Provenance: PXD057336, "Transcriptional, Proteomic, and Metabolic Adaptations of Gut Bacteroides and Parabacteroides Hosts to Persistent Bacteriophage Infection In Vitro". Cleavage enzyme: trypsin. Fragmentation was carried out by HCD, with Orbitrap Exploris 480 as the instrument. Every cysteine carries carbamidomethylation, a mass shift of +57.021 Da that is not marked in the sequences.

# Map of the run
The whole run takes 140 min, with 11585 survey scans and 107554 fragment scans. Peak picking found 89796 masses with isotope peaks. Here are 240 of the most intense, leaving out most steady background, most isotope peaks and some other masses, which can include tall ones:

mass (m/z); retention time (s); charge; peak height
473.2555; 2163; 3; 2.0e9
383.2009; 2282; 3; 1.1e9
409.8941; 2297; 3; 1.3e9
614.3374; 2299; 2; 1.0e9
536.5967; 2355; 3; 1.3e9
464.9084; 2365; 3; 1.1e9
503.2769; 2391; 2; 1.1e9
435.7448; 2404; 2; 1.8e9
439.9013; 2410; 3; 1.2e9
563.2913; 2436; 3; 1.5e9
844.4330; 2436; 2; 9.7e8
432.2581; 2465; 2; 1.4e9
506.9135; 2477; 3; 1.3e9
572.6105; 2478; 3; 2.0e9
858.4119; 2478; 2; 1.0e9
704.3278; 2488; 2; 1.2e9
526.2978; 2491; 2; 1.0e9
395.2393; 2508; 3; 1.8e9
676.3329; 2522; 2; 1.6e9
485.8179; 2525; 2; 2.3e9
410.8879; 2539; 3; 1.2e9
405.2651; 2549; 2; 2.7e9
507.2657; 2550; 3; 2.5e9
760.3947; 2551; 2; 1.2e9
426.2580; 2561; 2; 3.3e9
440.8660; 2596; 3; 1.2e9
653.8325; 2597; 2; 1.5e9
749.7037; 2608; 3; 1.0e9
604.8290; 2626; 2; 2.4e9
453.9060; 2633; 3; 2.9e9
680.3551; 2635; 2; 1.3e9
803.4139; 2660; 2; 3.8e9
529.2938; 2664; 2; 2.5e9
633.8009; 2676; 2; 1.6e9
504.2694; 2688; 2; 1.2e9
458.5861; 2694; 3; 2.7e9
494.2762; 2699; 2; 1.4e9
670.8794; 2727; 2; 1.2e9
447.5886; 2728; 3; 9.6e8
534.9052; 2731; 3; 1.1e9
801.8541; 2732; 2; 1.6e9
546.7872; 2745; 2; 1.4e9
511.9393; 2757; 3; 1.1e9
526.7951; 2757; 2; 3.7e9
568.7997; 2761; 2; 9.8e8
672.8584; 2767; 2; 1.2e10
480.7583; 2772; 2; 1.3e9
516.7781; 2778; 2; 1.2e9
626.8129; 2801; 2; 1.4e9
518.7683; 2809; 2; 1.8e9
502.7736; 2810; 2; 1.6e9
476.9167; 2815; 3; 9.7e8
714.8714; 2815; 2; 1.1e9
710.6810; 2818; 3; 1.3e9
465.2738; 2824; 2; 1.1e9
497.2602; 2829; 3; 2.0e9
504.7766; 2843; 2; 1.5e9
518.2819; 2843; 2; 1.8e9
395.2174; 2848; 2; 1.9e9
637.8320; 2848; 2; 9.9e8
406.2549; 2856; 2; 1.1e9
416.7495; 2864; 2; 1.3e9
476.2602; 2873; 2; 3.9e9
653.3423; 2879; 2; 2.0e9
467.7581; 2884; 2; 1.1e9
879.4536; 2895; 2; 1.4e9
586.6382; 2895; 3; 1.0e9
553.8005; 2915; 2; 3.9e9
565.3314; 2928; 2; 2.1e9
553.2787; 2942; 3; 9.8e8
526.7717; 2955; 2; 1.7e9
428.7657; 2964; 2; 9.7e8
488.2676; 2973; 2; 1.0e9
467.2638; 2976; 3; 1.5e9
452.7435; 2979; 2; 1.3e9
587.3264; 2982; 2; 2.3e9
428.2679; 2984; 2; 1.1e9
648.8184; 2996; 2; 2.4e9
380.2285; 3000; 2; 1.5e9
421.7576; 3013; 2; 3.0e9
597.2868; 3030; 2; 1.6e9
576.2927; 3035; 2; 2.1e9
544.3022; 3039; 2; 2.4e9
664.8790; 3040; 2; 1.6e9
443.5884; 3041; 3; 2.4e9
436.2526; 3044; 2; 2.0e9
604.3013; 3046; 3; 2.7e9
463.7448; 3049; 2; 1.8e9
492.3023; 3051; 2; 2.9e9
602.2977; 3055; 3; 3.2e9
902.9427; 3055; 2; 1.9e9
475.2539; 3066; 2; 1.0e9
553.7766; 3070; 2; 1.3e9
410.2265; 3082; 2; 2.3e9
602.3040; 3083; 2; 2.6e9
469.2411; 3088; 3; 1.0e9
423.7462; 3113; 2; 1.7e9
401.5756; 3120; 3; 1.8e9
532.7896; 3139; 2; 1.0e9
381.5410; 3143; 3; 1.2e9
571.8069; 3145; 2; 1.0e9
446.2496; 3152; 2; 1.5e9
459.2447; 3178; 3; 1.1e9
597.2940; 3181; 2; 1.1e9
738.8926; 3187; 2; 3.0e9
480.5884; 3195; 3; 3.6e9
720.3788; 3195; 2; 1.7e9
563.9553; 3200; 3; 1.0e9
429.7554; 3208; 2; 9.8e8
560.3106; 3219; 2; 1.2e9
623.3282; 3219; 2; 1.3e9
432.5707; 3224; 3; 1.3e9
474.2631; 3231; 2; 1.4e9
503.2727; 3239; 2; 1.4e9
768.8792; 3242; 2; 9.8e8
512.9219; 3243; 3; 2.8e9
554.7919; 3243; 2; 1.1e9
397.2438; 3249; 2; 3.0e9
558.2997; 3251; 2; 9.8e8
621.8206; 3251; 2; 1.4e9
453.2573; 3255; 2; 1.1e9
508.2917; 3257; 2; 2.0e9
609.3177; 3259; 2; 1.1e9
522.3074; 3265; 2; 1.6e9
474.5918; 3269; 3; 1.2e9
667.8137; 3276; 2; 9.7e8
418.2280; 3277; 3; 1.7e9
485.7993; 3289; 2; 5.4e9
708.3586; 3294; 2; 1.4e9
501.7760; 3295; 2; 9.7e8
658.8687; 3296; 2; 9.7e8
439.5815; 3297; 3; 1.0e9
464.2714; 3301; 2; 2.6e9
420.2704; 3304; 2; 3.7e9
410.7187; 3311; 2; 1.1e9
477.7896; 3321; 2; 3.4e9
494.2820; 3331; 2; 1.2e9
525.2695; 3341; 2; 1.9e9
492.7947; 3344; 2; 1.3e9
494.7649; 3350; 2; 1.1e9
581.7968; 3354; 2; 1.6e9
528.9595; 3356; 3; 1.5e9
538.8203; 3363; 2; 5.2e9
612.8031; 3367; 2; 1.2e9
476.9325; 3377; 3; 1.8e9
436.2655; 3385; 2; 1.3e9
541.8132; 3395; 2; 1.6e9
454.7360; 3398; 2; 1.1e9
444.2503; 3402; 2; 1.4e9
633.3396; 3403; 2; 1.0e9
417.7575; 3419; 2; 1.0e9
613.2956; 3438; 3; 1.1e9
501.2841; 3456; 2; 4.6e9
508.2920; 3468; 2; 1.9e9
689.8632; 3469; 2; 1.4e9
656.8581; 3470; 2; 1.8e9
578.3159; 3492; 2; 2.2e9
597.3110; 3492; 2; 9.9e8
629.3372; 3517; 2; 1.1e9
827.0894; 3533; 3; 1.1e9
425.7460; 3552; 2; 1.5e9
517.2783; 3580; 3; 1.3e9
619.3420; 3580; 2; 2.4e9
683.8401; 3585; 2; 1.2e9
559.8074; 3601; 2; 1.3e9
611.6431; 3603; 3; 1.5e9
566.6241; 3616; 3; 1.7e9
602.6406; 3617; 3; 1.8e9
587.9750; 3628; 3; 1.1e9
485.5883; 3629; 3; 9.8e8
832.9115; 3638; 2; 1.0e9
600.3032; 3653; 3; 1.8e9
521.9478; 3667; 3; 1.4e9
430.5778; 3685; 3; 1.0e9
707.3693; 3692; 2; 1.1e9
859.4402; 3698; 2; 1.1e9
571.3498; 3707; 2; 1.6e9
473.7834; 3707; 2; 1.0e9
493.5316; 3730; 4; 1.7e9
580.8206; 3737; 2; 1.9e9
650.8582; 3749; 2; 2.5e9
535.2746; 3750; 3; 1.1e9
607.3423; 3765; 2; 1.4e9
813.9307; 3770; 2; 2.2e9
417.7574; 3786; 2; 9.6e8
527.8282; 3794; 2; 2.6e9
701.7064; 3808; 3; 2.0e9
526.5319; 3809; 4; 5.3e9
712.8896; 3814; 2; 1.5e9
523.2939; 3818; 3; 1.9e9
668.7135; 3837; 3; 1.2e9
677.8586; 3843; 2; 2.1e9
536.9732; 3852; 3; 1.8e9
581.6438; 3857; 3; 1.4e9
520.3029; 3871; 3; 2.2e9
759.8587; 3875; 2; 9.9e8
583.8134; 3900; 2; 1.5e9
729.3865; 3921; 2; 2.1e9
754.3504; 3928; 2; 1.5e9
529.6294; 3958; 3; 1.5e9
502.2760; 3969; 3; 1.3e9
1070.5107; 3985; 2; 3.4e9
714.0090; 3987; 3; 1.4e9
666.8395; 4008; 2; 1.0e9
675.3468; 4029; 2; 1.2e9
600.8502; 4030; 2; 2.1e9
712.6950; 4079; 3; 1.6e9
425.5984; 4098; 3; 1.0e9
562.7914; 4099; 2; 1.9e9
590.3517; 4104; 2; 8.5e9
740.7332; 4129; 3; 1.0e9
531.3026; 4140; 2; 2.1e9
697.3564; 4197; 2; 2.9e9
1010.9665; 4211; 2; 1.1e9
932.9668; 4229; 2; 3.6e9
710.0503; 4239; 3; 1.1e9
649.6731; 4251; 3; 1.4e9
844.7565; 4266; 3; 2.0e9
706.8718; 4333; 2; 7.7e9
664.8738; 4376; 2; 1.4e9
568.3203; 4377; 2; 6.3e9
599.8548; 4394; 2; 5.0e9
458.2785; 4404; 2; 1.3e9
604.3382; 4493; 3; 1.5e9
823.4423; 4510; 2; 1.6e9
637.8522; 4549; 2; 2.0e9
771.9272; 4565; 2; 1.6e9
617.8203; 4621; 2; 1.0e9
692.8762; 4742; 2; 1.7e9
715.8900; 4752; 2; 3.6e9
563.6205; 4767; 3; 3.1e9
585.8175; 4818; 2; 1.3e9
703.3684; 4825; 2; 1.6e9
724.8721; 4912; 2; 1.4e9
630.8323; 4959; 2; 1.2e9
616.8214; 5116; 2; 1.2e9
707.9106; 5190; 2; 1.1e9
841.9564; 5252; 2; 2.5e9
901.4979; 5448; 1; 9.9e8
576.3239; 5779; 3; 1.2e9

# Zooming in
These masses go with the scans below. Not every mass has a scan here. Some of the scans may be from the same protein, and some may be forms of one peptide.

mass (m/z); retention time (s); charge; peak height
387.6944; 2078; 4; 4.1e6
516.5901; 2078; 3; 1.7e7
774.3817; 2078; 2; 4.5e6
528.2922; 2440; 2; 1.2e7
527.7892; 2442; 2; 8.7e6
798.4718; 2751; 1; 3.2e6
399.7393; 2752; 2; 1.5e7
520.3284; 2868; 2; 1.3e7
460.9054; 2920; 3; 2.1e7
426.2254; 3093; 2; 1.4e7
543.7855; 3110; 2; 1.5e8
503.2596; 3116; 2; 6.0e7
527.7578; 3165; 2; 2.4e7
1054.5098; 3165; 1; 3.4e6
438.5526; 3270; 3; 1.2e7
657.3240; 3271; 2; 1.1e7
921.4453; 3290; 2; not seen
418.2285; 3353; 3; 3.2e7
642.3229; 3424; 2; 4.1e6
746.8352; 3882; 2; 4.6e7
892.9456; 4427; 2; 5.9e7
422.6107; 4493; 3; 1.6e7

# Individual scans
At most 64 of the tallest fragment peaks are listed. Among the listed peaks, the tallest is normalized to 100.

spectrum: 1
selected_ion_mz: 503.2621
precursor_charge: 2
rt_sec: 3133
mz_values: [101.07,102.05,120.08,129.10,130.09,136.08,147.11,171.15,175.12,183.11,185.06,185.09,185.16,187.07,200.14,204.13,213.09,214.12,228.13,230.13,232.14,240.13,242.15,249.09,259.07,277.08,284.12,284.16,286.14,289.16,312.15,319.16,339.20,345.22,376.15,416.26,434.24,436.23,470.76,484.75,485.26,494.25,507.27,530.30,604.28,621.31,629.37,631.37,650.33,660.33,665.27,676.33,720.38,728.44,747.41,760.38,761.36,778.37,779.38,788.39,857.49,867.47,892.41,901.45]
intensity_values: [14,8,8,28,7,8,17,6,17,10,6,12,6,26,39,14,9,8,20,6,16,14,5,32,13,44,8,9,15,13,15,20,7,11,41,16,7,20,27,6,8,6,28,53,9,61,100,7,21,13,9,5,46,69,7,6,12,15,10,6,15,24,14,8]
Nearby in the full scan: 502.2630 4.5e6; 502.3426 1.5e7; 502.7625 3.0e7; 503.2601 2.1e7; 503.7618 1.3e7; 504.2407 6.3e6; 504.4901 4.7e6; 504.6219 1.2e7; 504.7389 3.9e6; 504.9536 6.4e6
Top hit: M[+15.9949]EVVNALGR at M+1, 75%; EGVVNAFGGR, 15%
More than one sequence is compatible with the scan.
Matched peaks for the first candidate:
629.37  y6
728.44  y7
530.30  y5
277.08  b2
376.15  b3
249.09  a2
470.76  precursor-64^2
175.12  y1
232.14  y2
416.26  y4
857.49  y8
312.15  b3-64
259.07  b2-18
345.22  y3
213.09  b2-64
102.05  immonium E
494.25  precursor-17^2
242.15  internal ALG

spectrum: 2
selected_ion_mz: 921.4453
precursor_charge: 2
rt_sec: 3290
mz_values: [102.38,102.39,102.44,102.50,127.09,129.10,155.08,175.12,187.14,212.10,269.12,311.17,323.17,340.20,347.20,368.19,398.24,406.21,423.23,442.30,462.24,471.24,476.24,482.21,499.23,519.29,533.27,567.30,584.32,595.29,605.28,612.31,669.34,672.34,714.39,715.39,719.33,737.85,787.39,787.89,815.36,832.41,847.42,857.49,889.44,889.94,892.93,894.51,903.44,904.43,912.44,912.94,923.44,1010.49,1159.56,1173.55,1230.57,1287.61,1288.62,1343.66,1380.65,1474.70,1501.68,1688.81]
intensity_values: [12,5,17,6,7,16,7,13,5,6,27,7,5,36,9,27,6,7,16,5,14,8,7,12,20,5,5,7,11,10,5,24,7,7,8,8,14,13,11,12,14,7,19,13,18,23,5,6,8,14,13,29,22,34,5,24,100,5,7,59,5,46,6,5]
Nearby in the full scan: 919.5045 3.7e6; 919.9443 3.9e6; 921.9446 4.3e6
Top hit: GPNVMLGYYKNEEATR, 99%
Matched peaks:
1230.57  y10
1343.66  y11
1474.70  y12
340.20  a4
1010.49  y8
912.94  precursor-17^2
368.19  b4
269.12  b3
612.31  b6
1173.55  y9
499.23  b5
847.42  y7
719.33  y6
737.85  y12^2
912.44  precursor-18^2
175.12  y1
787.89  y13^2 13C
482.21  b5-17
787.39  y13^2
584.32  a6
595.29  b6-17
347.20  y3
471.24  a5
476.24  y4
406.21  internal YKN
672.34  y11^2
127.09  a2
155.08  b2
311.17  internal PNV
832.41  b8
669.34  b7
212.10  internal PN
605.28  y5
892.93  y15^2

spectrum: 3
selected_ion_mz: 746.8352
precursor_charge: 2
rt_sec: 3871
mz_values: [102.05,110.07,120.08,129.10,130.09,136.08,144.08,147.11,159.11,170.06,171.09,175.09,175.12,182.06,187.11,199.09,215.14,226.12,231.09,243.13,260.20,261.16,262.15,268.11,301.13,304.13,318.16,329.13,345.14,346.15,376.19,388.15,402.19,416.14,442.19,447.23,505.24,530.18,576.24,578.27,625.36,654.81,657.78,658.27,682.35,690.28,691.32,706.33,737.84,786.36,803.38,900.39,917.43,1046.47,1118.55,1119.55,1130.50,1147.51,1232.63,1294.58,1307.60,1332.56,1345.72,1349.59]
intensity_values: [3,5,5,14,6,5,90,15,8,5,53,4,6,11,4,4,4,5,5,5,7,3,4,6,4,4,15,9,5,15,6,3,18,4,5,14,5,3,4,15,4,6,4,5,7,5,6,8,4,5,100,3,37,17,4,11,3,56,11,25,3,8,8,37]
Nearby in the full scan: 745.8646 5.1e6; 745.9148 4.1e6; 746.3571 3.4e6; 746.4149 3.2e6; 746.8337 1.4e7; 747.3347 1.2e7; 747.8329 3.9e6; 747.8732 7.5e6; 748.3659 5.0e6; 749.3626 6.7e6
Top hit: no reliable match

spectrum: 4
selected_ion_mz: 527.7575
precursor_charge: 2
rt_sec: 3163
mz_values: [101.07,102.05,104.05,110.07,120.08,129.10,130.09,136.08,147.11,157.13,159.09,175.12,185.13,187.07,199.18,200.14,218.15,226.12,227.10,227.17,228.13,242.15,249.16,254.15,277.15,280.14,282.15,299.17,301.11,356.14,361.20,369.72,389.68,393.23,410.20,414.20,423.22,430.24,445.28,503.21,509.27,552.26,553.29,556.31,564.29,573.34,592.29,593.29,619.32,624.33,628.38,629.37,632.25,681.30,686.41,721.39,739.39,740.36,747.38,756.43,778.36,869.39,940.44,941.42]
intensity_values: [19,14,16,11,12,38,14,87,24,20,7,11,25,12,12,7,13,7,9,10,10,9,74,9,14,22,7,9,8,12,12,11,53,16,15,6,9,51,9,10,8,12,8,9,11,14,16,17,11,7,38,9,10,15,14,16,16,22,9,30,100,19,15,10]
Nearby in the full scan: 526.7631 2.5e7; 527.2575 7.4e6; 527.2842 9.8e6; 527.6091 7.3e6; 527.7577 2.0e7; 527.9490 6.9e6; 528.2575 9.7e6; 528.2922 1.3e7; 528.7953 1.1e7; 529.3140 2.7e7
Top hit: IYPEEFEK, 99%
Matched peaks:
778.36  y6
136.08  immonium Y
249.16  a2
389.68  y6^2
129.10  y1-18
147.11  y1
681.30  y5
102.05  immonium E
277.15  b2
130.09  y1-17
356.14  internal PEE
552.26  y4
120.08  immonium F
941.42  y7
503.21  internal PEEF
423.22  y3
Probably mixed in: AAHLPEQM[+15.9949]IQNIAK (3+, m/z 527.28): y2 218.15, b3 280.14, b4 393.23, y4 445.28, y5 573.34, b6 619.32, y6 686.41, b7 747.38

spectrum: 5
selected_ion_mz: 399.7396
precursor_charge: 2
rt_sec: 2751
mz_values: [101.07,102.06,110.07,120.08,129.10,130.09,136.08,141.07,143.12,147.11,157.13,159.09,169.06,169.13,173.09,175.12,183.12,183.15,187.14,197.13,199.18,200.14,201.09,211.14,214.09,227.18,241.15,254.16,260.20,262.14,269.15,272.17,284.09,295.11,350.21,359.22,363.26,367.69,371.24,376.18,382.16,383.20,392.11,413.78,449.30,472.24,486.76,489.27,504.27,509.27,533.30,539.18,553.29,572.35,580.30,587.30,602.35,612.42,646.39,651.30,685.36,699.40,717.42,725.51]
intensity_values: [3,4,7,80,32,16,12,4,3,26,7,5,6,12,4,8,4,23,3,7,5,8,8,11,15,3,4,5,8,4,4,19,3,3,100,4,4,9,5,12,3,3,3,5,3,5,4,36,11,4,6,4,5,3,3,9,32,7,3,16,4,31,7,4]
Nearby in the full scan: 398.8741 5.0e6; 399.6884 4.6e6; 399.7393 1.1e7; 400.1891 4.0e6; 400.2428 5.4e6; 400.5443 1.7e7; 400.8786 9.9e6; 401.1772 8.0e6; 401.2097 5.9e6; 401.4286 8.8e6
Top hit: VPIINDK, 99%
Matched peaks:
350.21  y6^2
489.27  y4
602.35  y5
129.10  y1-18
699.40  y6
147.11  y1
130.09  y1-17
376.18  y3
169.13  a2
197.13  b2
472.24  y4-17
262.14  y2

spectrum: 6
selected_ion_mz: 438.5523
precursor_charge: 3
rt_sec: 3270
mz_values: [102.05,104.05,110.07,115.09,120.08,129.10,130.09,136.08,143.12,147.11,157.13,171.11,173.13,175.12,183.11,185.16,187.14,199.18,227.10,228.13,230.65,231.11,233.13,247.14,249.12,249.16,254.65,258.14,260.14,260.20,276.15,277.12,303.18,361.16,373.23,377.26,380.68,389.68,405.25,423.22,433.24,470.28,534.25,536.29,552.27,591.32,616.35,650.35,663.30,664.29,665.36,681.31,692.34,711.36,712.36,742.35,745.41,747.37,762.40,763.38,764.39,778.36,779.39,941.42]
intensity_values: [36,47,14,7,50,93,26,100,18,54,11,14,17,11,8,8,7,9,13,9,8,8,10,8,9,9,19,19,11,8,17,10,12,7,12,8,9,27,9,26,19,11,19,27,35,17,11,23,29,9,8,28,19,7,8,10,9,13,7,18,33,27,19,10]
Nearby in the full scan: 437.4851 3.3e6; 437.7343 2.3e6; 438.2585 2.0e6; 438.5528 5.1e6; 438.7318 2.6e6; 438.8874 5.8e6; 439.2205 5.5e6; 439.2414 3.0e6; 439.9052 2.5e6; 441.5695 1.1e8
Against scan 4, this peptide measures about 259.13 Da heavier. Recurring here: scan 4's y1, y3, y4, y5, y6, y6^2 and y7. Moved by the same mass: scan 4's b2 to 536.29 (b4 here).
Top hit: MKIYPEEFEK, 99%
Matched peaks:
136.08  immonium Y
129.10  y1-18
147.11  y1
120.08  immonium F
104.05  immonium M
102.05  immonium E
552.27  y4
663.30  y5-18
681.31  y5
536.29  b4
389.68  y6^2
778.36  y6
423.22  y3
130.09  y1-17
534.25  y4-18
258.14  y2-18
276.15  y2
227.10  internal PE
373.23  b3
260.14  b2
941.42  y7
277.12  internal EF
380.68  y6-18^2
249.12  internal EF-28

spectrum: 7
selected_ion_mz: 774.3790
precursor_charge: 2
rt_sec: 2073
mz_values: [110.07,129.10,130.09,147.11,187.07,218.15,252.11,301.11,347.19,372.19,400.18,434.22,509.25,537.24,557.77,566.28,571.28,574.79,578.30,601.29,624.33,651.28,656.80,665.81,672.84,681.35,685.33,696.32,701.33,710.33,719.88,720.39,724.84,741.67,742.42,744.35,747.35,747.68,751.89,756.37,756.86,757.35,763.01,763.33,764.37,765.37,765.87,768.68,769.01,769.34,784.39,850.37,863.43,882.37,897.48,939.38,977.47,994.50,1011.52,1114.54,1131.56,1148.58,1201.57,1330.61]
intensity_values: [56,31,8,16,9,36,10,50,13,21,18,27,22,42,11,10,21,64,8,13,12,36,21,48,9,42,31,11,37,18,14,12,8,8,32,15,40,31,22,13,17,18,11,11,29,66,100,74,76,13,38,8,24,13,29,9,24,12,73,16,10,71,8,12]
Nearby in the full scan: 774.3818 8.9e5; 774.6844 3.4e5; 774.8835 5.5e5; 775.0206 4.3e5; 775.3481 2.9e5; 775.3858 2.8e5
Top hit: ADNVHNIVNHSEAK, 99%
Matched peaks:
765.87  precursor-17^2
1011.52  y9
1148.58  y10
765.37  precursor-18^2
574.79  y10^2
110.07  immonium H
301.11  b3
665.81  b12^2
537.24  b5
681.35  y12^2
784.39  y7
701.33  b13^2
651.28  b6
218.15  y2
685.33  y6
129.10  y1-18
764.37  b7
897.48  y8
434.22  y4
863.43  b8
977.47  b9
509.25  a5
571.28  y5
372.19  a4
656.80  b12-18^2
400.18  b4
147.11  y1
1114.54  b10
347.19  y3
601.29  b11^2
624.33  y11^2
1330.61  b12
994.50  y9-17
557.77  b10^2
566.28  y10-17^2
1131.56  y10-17
252.11  internal HN
672.84  y12-17^2
187.07  b2
130.09  y1-17
1201.57  b11

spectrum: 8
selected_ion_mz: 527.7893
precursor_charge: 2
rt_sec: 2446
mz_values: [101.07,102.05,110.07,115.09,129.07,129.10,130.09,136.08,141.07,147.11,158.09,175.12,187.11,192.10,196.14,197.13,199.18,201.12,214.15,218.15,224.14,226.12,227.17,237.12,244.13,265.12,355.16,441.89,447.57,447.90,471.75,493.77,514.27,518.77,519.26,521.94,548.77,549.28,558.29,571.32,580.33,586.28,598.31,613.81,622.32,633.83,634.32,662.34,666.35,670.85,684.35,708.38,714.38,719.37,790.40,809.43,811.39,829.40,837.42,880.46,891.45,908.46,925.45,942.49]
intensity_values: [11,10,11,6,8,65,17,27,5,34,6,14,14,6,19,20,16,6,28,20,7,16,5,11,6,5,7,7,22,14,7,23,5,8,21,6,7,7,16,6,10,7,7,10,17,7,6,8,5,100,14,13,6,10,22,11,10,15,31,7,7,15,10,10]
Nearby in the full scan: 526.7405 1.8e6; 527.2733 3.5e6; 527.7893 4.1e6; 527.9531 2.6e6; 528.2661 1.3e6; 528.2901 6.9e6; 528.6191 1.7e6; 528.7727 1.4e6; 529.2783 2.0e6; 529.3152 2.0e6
Top hit: RFLYQEAK, 99%
Matched peaks:
129.10  y1-18
147.11  y1
837.42  b6
136.08  immonium Y
218.15  y2
130.09  y1-17
908.46  b7
708.38  b5
809.43  a6
101.07  immonium Q
102.05  immonium E
580.33  b4
880.46  a7
201.12  y2-17

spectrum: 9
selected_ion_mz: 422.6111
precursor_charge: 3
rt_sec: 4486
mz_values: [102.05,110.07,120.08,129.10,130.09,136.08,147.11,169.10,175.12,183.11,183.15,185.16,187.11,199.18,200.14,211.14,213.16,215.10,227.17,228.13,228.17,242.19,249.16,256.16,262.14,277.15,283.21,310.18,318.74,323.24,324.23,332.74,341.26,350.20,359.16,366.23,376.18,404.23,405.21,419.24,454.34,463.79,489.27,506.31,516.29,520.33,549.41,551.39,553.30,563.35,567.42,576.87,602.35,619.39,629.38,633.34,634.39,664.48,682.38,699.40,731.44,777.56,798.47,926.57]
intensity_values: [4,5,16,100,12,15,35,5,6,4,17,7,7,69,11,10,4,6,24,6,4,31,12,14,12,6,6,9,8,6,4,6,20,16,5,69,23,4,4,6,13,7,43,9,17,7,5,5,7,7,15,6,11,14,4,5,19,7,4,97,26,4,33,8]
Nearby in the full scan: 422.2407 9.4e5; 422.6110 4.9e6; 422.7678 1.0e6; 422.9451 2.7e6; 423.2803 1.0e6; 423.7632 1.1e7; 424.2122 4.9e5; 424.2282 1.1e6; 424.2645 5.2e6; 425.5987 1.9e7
Relative to scan 5, the neutral mass is about 467.35 Da heavier. Shared peaks include scan 5's y1, y2, y3, y4, y5, y6 and y6^2. Shifted by that mass: scan 5's b2 to 664.48 (b6 here).
Top hit: LLLKVPIINDK, 75%; ILLKVPIINDK, 20%
Leucine and isoleucine cannot be told apart here.
Matched peaks for the first candidate:
129.10  y1-18
699.40  y6
199.18  a2
489.27  y4
147.11  y1
798.47  y7
242.19  internal LK
227.17  b2
376.18  y3
341.26  internal LKV
183.15  internal PI-28
350.20  y6^2
567.42  b5
454.34  internal LLKV
262.14  y2
130.09  y1-17
200.14  internal IN-28
602.35  y5
211.14  internal PI
926.57  y8
664.48  b6
553.30  internal PIIND
520.33  y9^2
463.79  y8^2
332.74  b6^2
228.13  internal IN
576.87  y10^2
359.16  y3-17
549.41  b5-18
777.56  b7
324.23  b6-17^2
682.38  y6-17

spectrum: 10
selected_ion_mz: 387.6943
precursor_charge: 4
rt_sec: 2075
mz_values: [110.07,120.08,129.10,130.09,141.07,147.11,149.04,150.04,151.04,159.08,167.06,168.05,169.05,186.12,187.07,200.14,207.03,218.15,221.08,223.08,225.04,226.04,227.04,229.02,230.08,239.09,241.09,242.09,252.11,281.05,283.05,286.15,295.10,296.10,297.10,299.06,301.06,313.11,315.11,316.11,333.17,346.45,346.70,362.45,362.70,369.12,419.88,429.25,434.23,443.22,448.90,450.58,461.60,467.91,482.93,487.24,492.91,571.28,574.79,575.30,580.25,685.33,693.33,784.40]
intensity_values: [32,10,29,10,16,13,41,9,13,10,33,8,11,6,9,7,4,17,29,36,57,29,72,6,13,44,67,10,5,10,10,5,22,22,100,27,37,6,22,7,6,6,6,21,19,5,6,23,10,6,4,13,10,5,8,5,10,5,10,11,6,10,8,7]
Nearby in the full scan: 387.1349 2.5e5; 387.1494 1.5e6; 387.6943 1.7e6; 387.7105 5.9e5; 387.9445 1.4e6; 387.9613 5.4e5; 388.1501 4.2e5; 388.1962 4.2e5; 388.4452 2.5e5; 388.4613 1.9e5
Same neutral mass as scan 7, at another charge and at about the same time. The peaks in common include scan 7's b2, y1, y2, y4, y5, y6, y7 and y10^2.
Top hit: ADNVHNIVNHSEAK, 90%
Matched peaks:
110.07  immonium H
129.10  y1-18
218.15  y2
147.11  y1
575.30  y10^2 13C
130.09  y1-17
159.08  a2
685.33  y6
434.23  y4
492.91  y13^3
574.79  y10^2
187.07  b2
784.40  y7
200.14  y2-18
571.28  y5
286.15  y5^2

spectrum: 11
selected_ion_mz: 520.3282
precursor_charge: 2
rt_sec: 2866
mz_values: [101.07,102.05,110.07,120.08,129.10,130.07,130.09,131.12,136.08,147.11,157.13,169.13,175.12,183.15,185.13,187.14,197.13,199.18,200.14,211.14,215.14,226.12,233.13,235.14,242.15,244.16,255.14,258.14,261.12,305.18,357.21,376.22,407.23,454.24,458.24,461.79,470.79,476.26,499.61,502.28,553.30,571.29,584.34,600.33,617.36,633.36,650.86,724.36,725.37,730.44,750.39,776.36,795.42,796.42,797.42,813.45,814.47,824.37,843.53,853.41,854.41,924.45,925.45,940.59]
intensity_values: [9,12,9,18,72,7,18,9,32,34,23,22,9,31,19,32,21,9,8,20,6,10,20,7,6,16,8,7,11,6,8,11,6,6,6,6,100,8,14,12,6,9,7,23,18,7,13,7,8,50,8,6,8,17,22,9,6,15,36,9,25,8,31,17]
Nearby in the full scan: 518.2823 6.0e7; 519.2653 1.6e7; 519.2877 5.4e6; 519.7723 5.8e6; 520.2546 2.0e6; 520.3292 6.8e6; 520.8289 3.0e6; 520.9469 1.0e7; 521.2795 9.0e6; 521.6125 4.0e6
Compared with scan 5, the neutral mass is about 241.18 Da heavier. Shared peaks include scan 5's b2 and y1. Shifted by that mass, divided by the ion's charge: scan 5's y3 to 617.36 (y5 here), y4 to 730.44 (y6 here), y5 to 843.53 (y7 here), y6 to 940.59 (y8 here), y6^2 to 470.79 (y8^2 here).
Top hit: VPIINDKIK, 99%
Matched peaks:
470.79  y8^2
129.10  y1-18
730.44  y6
843.53  y7
147.11  y1
600.33  y5-17
169.13  a2
197.13  b2
130.09  y1-17
617.36  y5
940.59  y8
357.21  y6-17^2
461.79  y8-18^2

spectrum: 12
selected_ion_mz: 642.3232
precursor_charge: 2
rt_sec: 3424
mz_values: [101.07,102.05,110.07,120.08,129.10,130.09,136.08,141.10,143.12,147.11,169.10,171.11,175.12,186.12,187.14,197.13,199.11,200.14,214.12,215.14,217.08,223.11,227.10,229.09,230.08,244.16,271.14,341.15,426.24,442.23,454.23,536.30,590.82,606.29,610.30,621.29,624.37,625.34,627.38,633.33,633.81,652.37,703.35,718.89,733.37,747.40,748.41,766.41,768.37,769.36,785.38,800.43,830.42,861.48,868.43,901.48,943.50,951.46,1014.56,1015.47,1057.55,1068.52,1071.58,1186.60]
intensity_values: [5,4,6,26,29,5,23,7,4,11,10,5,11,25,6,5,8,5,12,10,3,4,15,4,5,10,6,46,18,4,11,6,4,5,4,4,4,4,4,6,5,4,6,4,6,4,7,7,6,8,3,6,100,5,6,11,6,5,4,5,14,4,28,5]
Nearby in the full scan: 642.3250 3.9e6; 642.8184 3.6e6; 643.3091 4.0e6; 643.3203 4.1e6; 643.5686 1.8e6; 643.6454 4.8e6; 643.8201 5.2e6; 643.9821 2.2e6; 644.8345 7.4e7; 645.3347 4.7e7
Top hit: PENIPGEIVCR, 99%
Matched peaks:
830.42  y7
341.15  b3
426.24  a4
227.10  b2
1057.55  y9
454.23  b4
175.12  y1
199.11  a2
943.50  y8
733.37  y6
633.81  precursor-17^2
102.05  immonium E

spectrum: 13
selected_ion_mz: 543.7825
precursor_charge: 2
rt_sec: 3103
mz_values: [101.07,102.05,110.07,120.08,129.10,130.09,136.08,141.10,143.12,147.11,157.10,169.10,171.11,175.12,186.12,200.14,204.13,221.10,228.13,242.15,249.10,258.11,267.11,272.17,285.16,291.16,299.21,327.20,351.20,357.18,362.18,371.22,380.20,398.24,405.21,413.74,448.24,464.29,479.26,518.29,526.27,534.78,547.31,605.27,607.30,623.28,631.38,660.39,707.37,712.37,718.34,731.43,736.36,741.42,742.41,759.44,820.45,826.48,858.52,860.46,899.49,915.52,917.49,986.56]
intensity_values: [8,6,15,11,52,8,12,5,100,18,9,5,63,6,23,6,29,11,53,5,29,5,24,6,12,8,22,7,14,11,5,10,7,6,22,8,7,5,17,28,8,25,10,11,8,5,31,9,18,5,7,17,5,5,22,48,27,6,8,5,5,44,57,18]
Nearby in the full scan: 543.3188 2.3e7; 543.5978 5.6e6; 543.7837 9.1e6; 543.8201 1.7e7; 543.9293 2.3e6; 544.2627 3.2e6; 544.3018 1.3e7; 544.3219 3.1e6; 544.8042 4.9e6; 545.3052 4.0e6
Top hit: EHLNELFGK, 99%
Matched peaks:
129.10  y1-18
204.13  y2
249.10  b2-18
820.45  y7
534.78  precursor-18^2
267.11  b2
186.12  y2-18
147.11  y1
707.37  y6
479.26  y8^2
110.07  immonium H
351.20  y3
120.08  immonium F
357.18  internal LNE
605.27  b5-18
130.09  y1-17
718.34  b6-18
380.20  b3
102.05  a1
736.36  b6
623.28  b5
362.18  b3-18
Probably mixed in: VAGVQIINSGK (2+, m/z 543.32): b2 171.11, b3 228.13, y3 291.16, b4 327.20, y4 405.21, y5 518.29, y6 631.38, y7 759.44, y9 915.52, y10 986.56

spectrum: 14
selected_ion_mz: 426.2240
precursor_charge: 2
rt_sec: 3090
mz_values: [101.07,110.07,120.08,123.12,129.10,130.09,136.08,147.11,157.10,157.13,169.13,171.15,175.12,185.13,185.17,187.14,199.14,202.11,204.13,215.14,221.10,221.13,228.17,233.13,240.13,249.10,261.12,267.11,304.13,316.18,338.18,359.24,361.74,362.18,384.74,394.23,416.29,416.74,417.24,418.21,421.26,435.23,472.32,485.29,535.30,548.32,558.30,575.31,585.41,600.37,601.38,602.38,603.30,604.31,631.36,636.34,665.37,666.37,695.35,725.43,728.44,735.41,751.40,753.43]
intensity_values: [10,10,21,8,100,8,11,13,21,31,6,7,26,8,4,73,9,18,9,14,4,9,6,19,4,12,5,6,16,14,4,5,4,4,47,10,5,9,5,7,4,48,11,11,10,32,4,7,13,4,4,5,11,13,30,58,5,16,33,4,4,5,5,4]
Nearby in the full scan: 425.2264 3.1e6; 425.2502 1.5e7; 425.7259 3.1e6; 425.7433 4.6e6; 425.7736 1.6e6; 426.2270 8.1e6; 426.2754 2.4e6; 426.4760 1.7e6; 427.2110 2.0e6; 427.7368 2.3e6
Top hit: GVM[+15.9949]LPYR, 99%
Matched peaks:
129.10  a2
435.23  y3
695.35  y5
548.32  y4
631.36  y5-64
175.12  y1
157.10  b2
304.13  b3
136.08  immonium Y
394.23  precursor-64^2
418.21  y3-17
338.18  y2
240.13  b3-64

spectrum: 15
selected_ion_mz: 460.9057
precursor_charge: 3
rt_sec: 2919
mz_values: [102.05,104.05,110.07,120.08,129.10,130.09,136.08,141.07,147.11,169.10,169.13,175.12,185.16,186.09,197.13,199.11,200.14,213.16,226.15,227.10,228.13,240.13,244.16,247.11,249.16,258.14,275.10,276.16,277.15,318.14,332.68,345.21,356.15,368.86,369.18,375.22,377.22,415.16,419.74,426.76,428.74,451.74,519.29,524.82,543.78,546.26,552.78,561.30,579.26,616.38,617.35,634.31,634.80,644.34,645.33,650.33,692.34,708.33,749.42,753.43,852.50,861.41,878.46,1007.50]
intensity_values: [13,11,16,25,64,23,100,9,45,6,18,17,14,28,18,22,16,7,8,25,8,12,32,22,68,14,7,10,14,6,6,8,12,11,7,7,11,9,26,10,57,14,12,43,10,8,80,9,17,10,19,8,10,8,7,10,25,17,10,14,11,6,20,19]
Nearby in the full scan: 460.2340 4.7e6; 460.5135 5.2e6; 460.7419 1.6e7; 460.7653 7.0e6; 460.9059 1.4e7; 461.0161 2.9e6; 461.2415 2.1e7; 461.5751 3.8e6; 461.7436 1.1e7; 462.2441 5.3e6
Against scan 4, the neutral mass is about 326.19 Da heavier. Recurring here: that scan's b2 and y1. Moved by the same mass, divided by the ion's charge: scan 4's y3 to 749.42 (y6 here), y4 to 878.46 (y7 here), y5 to 1007.50 (y8 here), y6^2 to 552.78 (y9^2 here).
Top hit: IYPEEFEKTPK, 99%
Matched peaks:
136.08  immonium Y
552.78  y9^2
249.16  a2
129.10  y1-18
147.11  y1
244.16  y2
120.08  immonium F
130.09  y1-17
878.46  y7
1007.50  y8
277.15  b2
102.05  immonium E
356.15  internal PEE
368.86  y9^3
749.42  y6
543.78  y9-18^2
345.21  y3
634.31  y10^2
226.15  y2-18
Probably mixed in: AHQQNIVPVVHEALKR (4+, m/z 460.51): y1 175.12, b5 579.26, y5 616.38, y6 753.43, y7 852.50

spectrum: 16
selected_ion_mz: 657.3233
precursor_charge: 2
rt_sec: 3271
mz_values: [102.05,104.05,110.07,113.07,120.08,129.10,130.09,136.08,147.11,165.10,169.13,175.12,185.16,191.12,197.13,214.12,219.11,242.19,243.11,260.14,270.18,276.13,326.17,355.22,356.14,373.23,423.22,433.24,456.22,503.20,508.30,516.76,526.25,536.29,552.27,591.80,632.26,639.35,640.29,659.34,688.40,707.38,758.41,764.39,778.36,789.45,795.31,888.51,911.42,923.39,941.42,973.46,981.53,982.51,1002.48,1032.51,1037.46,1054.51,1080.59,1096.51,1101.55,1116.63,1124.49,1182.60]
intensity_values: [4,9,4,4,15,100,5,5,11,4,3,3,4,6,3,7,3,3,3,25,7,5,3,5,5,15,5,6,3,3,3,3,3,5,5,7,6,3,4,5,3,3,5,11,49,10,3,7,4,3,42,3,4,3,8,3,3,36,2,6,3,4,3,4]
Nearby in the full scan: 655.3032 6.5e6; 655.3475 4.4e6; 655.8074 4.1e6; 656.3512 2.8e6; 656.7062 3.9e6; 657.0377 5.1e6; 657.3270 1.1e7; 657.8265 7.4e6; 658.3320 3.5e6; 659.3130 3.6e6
Same neutral mass as scan 6, in a different charge state and at about the same time. The peaks in common include scan 6's b2, b3, b4, y1, y3, y4, y6 and y7.
Top hit: MKIYPEEFEK, 99%
Matched peaks:
129.10  y1-18
778.36  y6
941.42  y7
1054.51  y8
260.14  b2
373.23  b3
120.08  immonium F
147.11  y1
104.05  immonium M
591.80  y9^2
423.22  y3
552.27  y4
536.29  b4
355.22  b3-18
136.08  immonium Y
130.09  y1-17
356.14  internal PEE
1182.60  y9
102.05  immonium E
243.11  b2-17
Probably mixed in: LKDTPTPVEVVTANDIKK (3+, m/z 656.70): b2 242.19, y6 688.40, y7 789.45, y8 888.51, b10 1080.59, y10 1116.63

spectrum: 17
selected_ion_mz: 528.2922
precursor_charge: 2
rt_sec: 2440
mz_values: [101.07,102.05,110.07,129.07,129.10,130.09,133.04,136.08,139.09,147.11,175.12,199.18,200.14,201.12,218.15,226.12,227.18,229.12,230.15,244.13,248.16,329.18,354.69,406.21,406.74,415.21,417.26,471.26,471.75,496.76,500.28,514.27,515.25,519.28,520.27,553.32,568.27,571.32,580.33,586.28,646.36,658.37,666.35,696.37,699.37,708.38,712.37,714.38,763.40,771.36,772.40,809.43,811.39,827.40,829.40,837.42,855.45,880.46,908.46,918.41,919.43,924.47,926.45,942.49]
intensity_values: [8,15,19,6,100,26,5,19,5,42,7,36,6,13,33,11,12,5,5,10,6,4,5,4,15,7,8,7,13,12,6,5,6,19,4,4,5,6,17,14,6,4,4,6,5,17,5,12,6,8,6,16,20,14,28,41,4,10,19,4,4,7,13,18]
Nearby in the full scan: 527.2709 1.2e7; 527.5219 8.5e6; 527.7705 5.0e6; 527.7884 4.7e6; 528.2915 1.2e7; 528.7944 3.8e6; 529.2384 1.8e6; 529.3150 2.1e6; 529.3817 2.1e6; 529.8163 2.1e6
Top hit: RFLYQEAK at M+1, 99%
Matched peaks:
129.10  y1-18
147.11  y1
837.42  b6
218.15  y2
130.09  y1-17
908.46  b7
519.28  precursor-17^2
136.08  immonium Y
580.33  b4
708.38  b5
809.43  a6
102.05  immonium E
201.12  y2-17
880.46  a7
101.07  immonium Q
417.26  b3
200.14  y2-18
354.69  b5^2
329.18  y3-18

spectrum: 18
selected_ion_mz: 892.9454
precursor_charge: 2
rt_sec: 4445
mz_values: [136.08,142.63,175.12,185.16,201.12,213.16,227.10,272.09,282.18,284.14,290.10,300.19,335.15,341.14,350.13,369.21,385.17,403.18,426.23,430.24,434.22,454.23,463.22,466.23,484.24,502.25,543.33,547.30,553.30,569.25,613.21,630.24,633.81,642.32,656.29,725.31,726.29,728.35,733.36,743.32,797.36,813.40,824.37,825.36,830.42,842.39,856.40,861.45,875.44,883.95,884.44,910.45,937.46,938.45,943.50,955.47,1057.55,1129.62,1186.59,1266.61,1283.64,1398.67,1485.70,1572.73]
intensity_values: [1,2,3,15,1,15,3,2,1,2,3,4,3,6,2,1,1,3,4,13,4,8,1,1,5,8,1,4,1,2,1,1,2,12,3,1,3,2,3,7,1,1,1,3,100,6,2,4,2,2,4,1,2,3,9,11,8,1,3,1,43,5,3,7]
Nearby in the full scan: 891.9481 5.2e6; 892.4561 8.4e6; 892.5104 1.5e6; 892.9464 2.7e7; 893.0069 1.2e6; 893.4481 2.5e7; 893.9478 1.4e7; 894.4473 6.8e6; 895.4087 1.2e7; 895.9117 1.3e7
Relative to scan 12, this peptide measures about 501.24 Da heavier. Recurring here: that scan's y1, y6, y7, y8 and y9. Moved by the same mass: that scan's b2 to 728.35 (b7 here), b3 to 842.39 (b8 here), b4 to 955.47 (b9 here).
Top hit: VLSSDPENIPGEIVCR, 99%
Matched peaks:
830.42  y7
1283.64  y11
213.16  b2
185.16  a2
642.32  y11^2
955.47  b9
943.50  y8
1057.55  y9
502.25  b5
454.23  internal PENI
1572.73  y14
341.14  internal PEN
842.39  b8
1398.67  y12
484.24  b5-18
300.19  b3
547.30  y4
434.22  y3
884.44  precursor-17^2
335.15  y2
1186.59  y10
938.45  b9-17
733.36  y6
1485.70  y13
290.10  internal SSD
227.10  internal PE
403.18  internal LSSD
825.36  b8-17
175.12  y1
937.46  b9-18
272.09  internal SSD-18
728.35  b7
633.81  y11-17^2
883.95  precursor-18^2
813.40  y7-17
369.21  b4-18
1266.61  y11-17
201.12  internal LS
824.37  b8-18
282.18  b3-18

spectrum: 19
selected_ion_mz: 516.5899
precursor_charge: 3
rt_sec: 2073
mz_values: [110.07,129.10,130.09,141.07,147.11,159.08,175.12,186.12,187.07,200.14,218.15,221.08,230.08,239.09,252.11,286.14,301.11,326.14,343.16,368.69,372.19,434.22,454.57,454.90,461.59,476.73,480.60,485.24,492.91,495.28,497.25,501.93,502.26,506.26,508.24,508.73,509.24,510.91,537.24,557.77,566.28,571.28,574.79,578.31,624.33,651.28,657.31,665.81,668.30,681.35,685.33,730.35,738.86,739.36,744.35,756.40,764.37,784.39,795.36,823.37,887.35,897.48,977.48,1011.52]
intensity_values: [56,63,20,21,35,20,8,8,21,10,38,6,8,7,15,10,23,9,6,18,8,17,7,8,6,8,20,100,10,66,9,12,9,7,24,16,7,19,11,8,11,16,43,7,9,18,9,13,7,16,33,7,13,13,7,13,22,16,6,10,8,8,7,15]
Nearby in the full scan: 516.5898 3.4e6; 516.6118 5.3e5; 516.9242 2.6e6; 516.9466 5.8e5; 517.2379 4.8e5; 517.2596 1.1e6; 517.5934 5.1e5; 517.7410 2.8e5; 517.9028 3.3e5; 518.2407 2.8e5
The same neutral mass as scan 10, in a different charge state and at about the same time. The peaks in common include scan 10's y2, y4, y5, y5^2, y6, y7, y10^2 and y13^3.
Top hit: ADNVHNIVNHSEAK, 99%
Matched peaks:
129.10  y1-18
110.07  immonium H
574.79  y10^2
218.15  y2
147.11  y1
685.33  y6
301.11  b3
764.37  b7
187.07  b2
130.09  y1-17
159.08  a2
510.91  precursor-17^3
651.28  b6
434.22  y4
784.39  y7
571.28  y5
681.35  y12^2
252.11  internal HN
1011.52  y9
739.36  y13^2 13C
738.86  y13^2
665.81  b12^2
537.24  b5
566.28  y10-17^2
492.91  y13^3
200.14  y2-18
286.14  y5^2
326.14  b6^2
624.33  y11^2
897.48  y8
230.08  internal DN
454.90  y12^3 13C
557.77  b10^2
977.48  b9
454.57  y12^3
506.26  y9^2
668.30  y6-17
730.35  y13-17^2
343.16  y6^2

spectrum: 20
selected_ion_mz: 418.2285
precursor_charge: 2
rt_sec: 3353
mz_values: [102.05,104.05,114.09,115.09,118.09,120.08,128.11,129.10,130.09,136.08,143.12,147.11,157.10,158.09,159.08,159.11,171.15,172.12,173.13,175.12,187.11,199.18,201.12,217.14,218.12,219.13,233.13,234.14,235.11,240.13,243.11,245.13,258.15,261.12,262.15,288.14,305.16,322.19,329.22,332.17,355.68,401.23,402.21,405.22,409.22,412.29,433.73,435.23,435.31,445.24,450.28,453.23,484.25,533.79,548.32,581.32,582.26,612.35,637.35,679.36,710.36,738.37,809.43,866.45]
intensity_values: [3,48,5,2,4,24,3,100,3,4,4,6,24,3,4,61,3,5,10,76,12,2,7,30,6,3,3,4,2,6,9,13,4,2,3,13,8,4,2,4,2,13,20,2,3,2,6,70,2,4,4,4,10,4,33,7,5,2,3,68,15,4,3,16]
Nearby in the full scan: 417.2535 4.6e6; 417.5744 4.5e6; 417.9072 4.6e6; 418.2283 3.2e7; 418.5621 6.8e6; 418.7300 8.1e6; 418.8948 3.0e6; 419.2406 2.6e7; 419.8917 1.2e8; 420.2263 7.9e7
Against scan 14, this peptide measures about 15.99 Da lighter. Recurring here: scan 14's b2, y1, y3 and y4. Shifted by that mass: scan 14's b3 to 288.14, y5 to 679.36.
Top hit: GVMLPYR, 90%
Matched peaks:
129.10  a2
175.12  y1
435.23  y3
679.36  y5
104.05  immonium M
548.32  y4
217.14  internal ML-28
157.10  b2
288.14  b3
245.13  internal ML
136.08  immonium Y
409.22  precursor-18^2
158.09  y1-17
233.13  internal PY-28
261.12  internal PY
Probably mixed in: SVVTGVEMFRK (3+, m/z 418.23): y1 147.11, b2 187.11, y3 450.28, y4 581.32, y5 710.36, y6 809.43, y7 866.45

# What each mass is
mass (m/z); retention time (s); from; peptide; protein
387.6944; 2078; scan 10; ADNVHNIVNHSEAK; Long-chain fatty acid--CoA ligase (A0A3E4IJ75)
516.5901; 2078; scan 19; ADNVHNIVNHSEAK; Long-chain fatty acid--CoA ligase (A0A3E4IJ75)
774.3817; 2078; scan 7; ADNVHNIVNHSEAK; Long-chain fatty acid--CoA ligase (A0A3E4IJ75)
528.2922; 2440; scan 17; RFLYQEAK at M+1; Long-chain fatty acid--CoA ligase (A0A3E4IJ75)
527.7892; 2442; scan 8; RFLYQEAK; Long-chain fatty acid--CoA ligase (A0A3E4IJ75)
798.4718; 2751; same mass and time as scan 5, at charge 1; VPIINDK; Long-chain fatty acid--CoA ligase (A0A3E4IJ75)
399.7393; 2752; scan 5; VPIINDK; Long-chain fatty acid--CoA ligase (A0A3E4IJ75)
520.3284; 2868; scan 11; VPIINDKIK; Long-chain fatty acid--CoA ligase (A0A3E4IJ75)
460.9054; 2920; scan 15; IYPEEFEKTPK; Long-chain fatty acid--CoA ligase (A0A3E4IJ75)
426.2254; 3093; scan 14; GVM[+15.9949]LPYR; Long-chain fatty acid--CoA ligase (A0A3E4IJ75)
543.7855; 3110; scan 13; EHLNELFGK; Long-chain fatty acid--CoA ligase (A0A3E4IJ75)
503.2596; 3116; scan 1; M[+15.9949]EVVNALGR at M+1 (uncertain); rpsI, if the peptide is right
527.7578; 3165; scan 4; IYPEEFEK; Long-chain fatty acid--CoA ligase (A0A3E4IJ75)
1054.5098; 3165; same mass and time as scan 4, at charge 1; IYPEEFEK; Long-chain fatty acid--CoA ligase (A0A3E4IJ75)
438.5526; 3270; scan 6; MKIYPEEFEK; Long-chain fatty acid--CoA ligase (A0A3E4IJ75)
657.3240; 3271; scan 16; MKIYPEEFEK; Long-chain fatty acid--CoA ligase (A0A3E4IJ75)
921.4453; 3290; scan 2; GPNVMLGYYKNEEATR; Long-chain fatty acid--CoA ligase (A0A3E4IJ75)
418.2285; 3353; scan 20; GVMLPYR; Long-chain fatty acid--CoA ligase (A0A3E4IJ75)
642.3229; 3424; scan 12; PENIPGEIVCR; Long-chain fatty acid--CoA ligase (A0A3E4IJ75)
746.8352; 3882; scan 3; unlabelled; -
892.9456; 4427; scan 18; VLSSDPENIPGEIVCR; Long-chain fatty acid--CoA ligase (A0A3E4IJ75)
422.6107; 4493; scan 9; LLLKVPIINDK (I or L uncertain); Long-chain fatty acid--CoA ligase (A0A3E4IJ75)

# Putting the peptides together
- Scans 2, 4, 5, 6, 7, 8, 9, 10, 11, 12, 13, 14, 15, 16, 17, 18, 19 and 20: 13 peptides of Long-chain fatty acid--CoA ligase (DWX27_07030, A0A3E4IJ75, Bacteroides intestinalis). These scans cover residues 90-103, 147-155, 191-197, 294-306, 383-414, 527-539 and 544-551 of its 552 residues.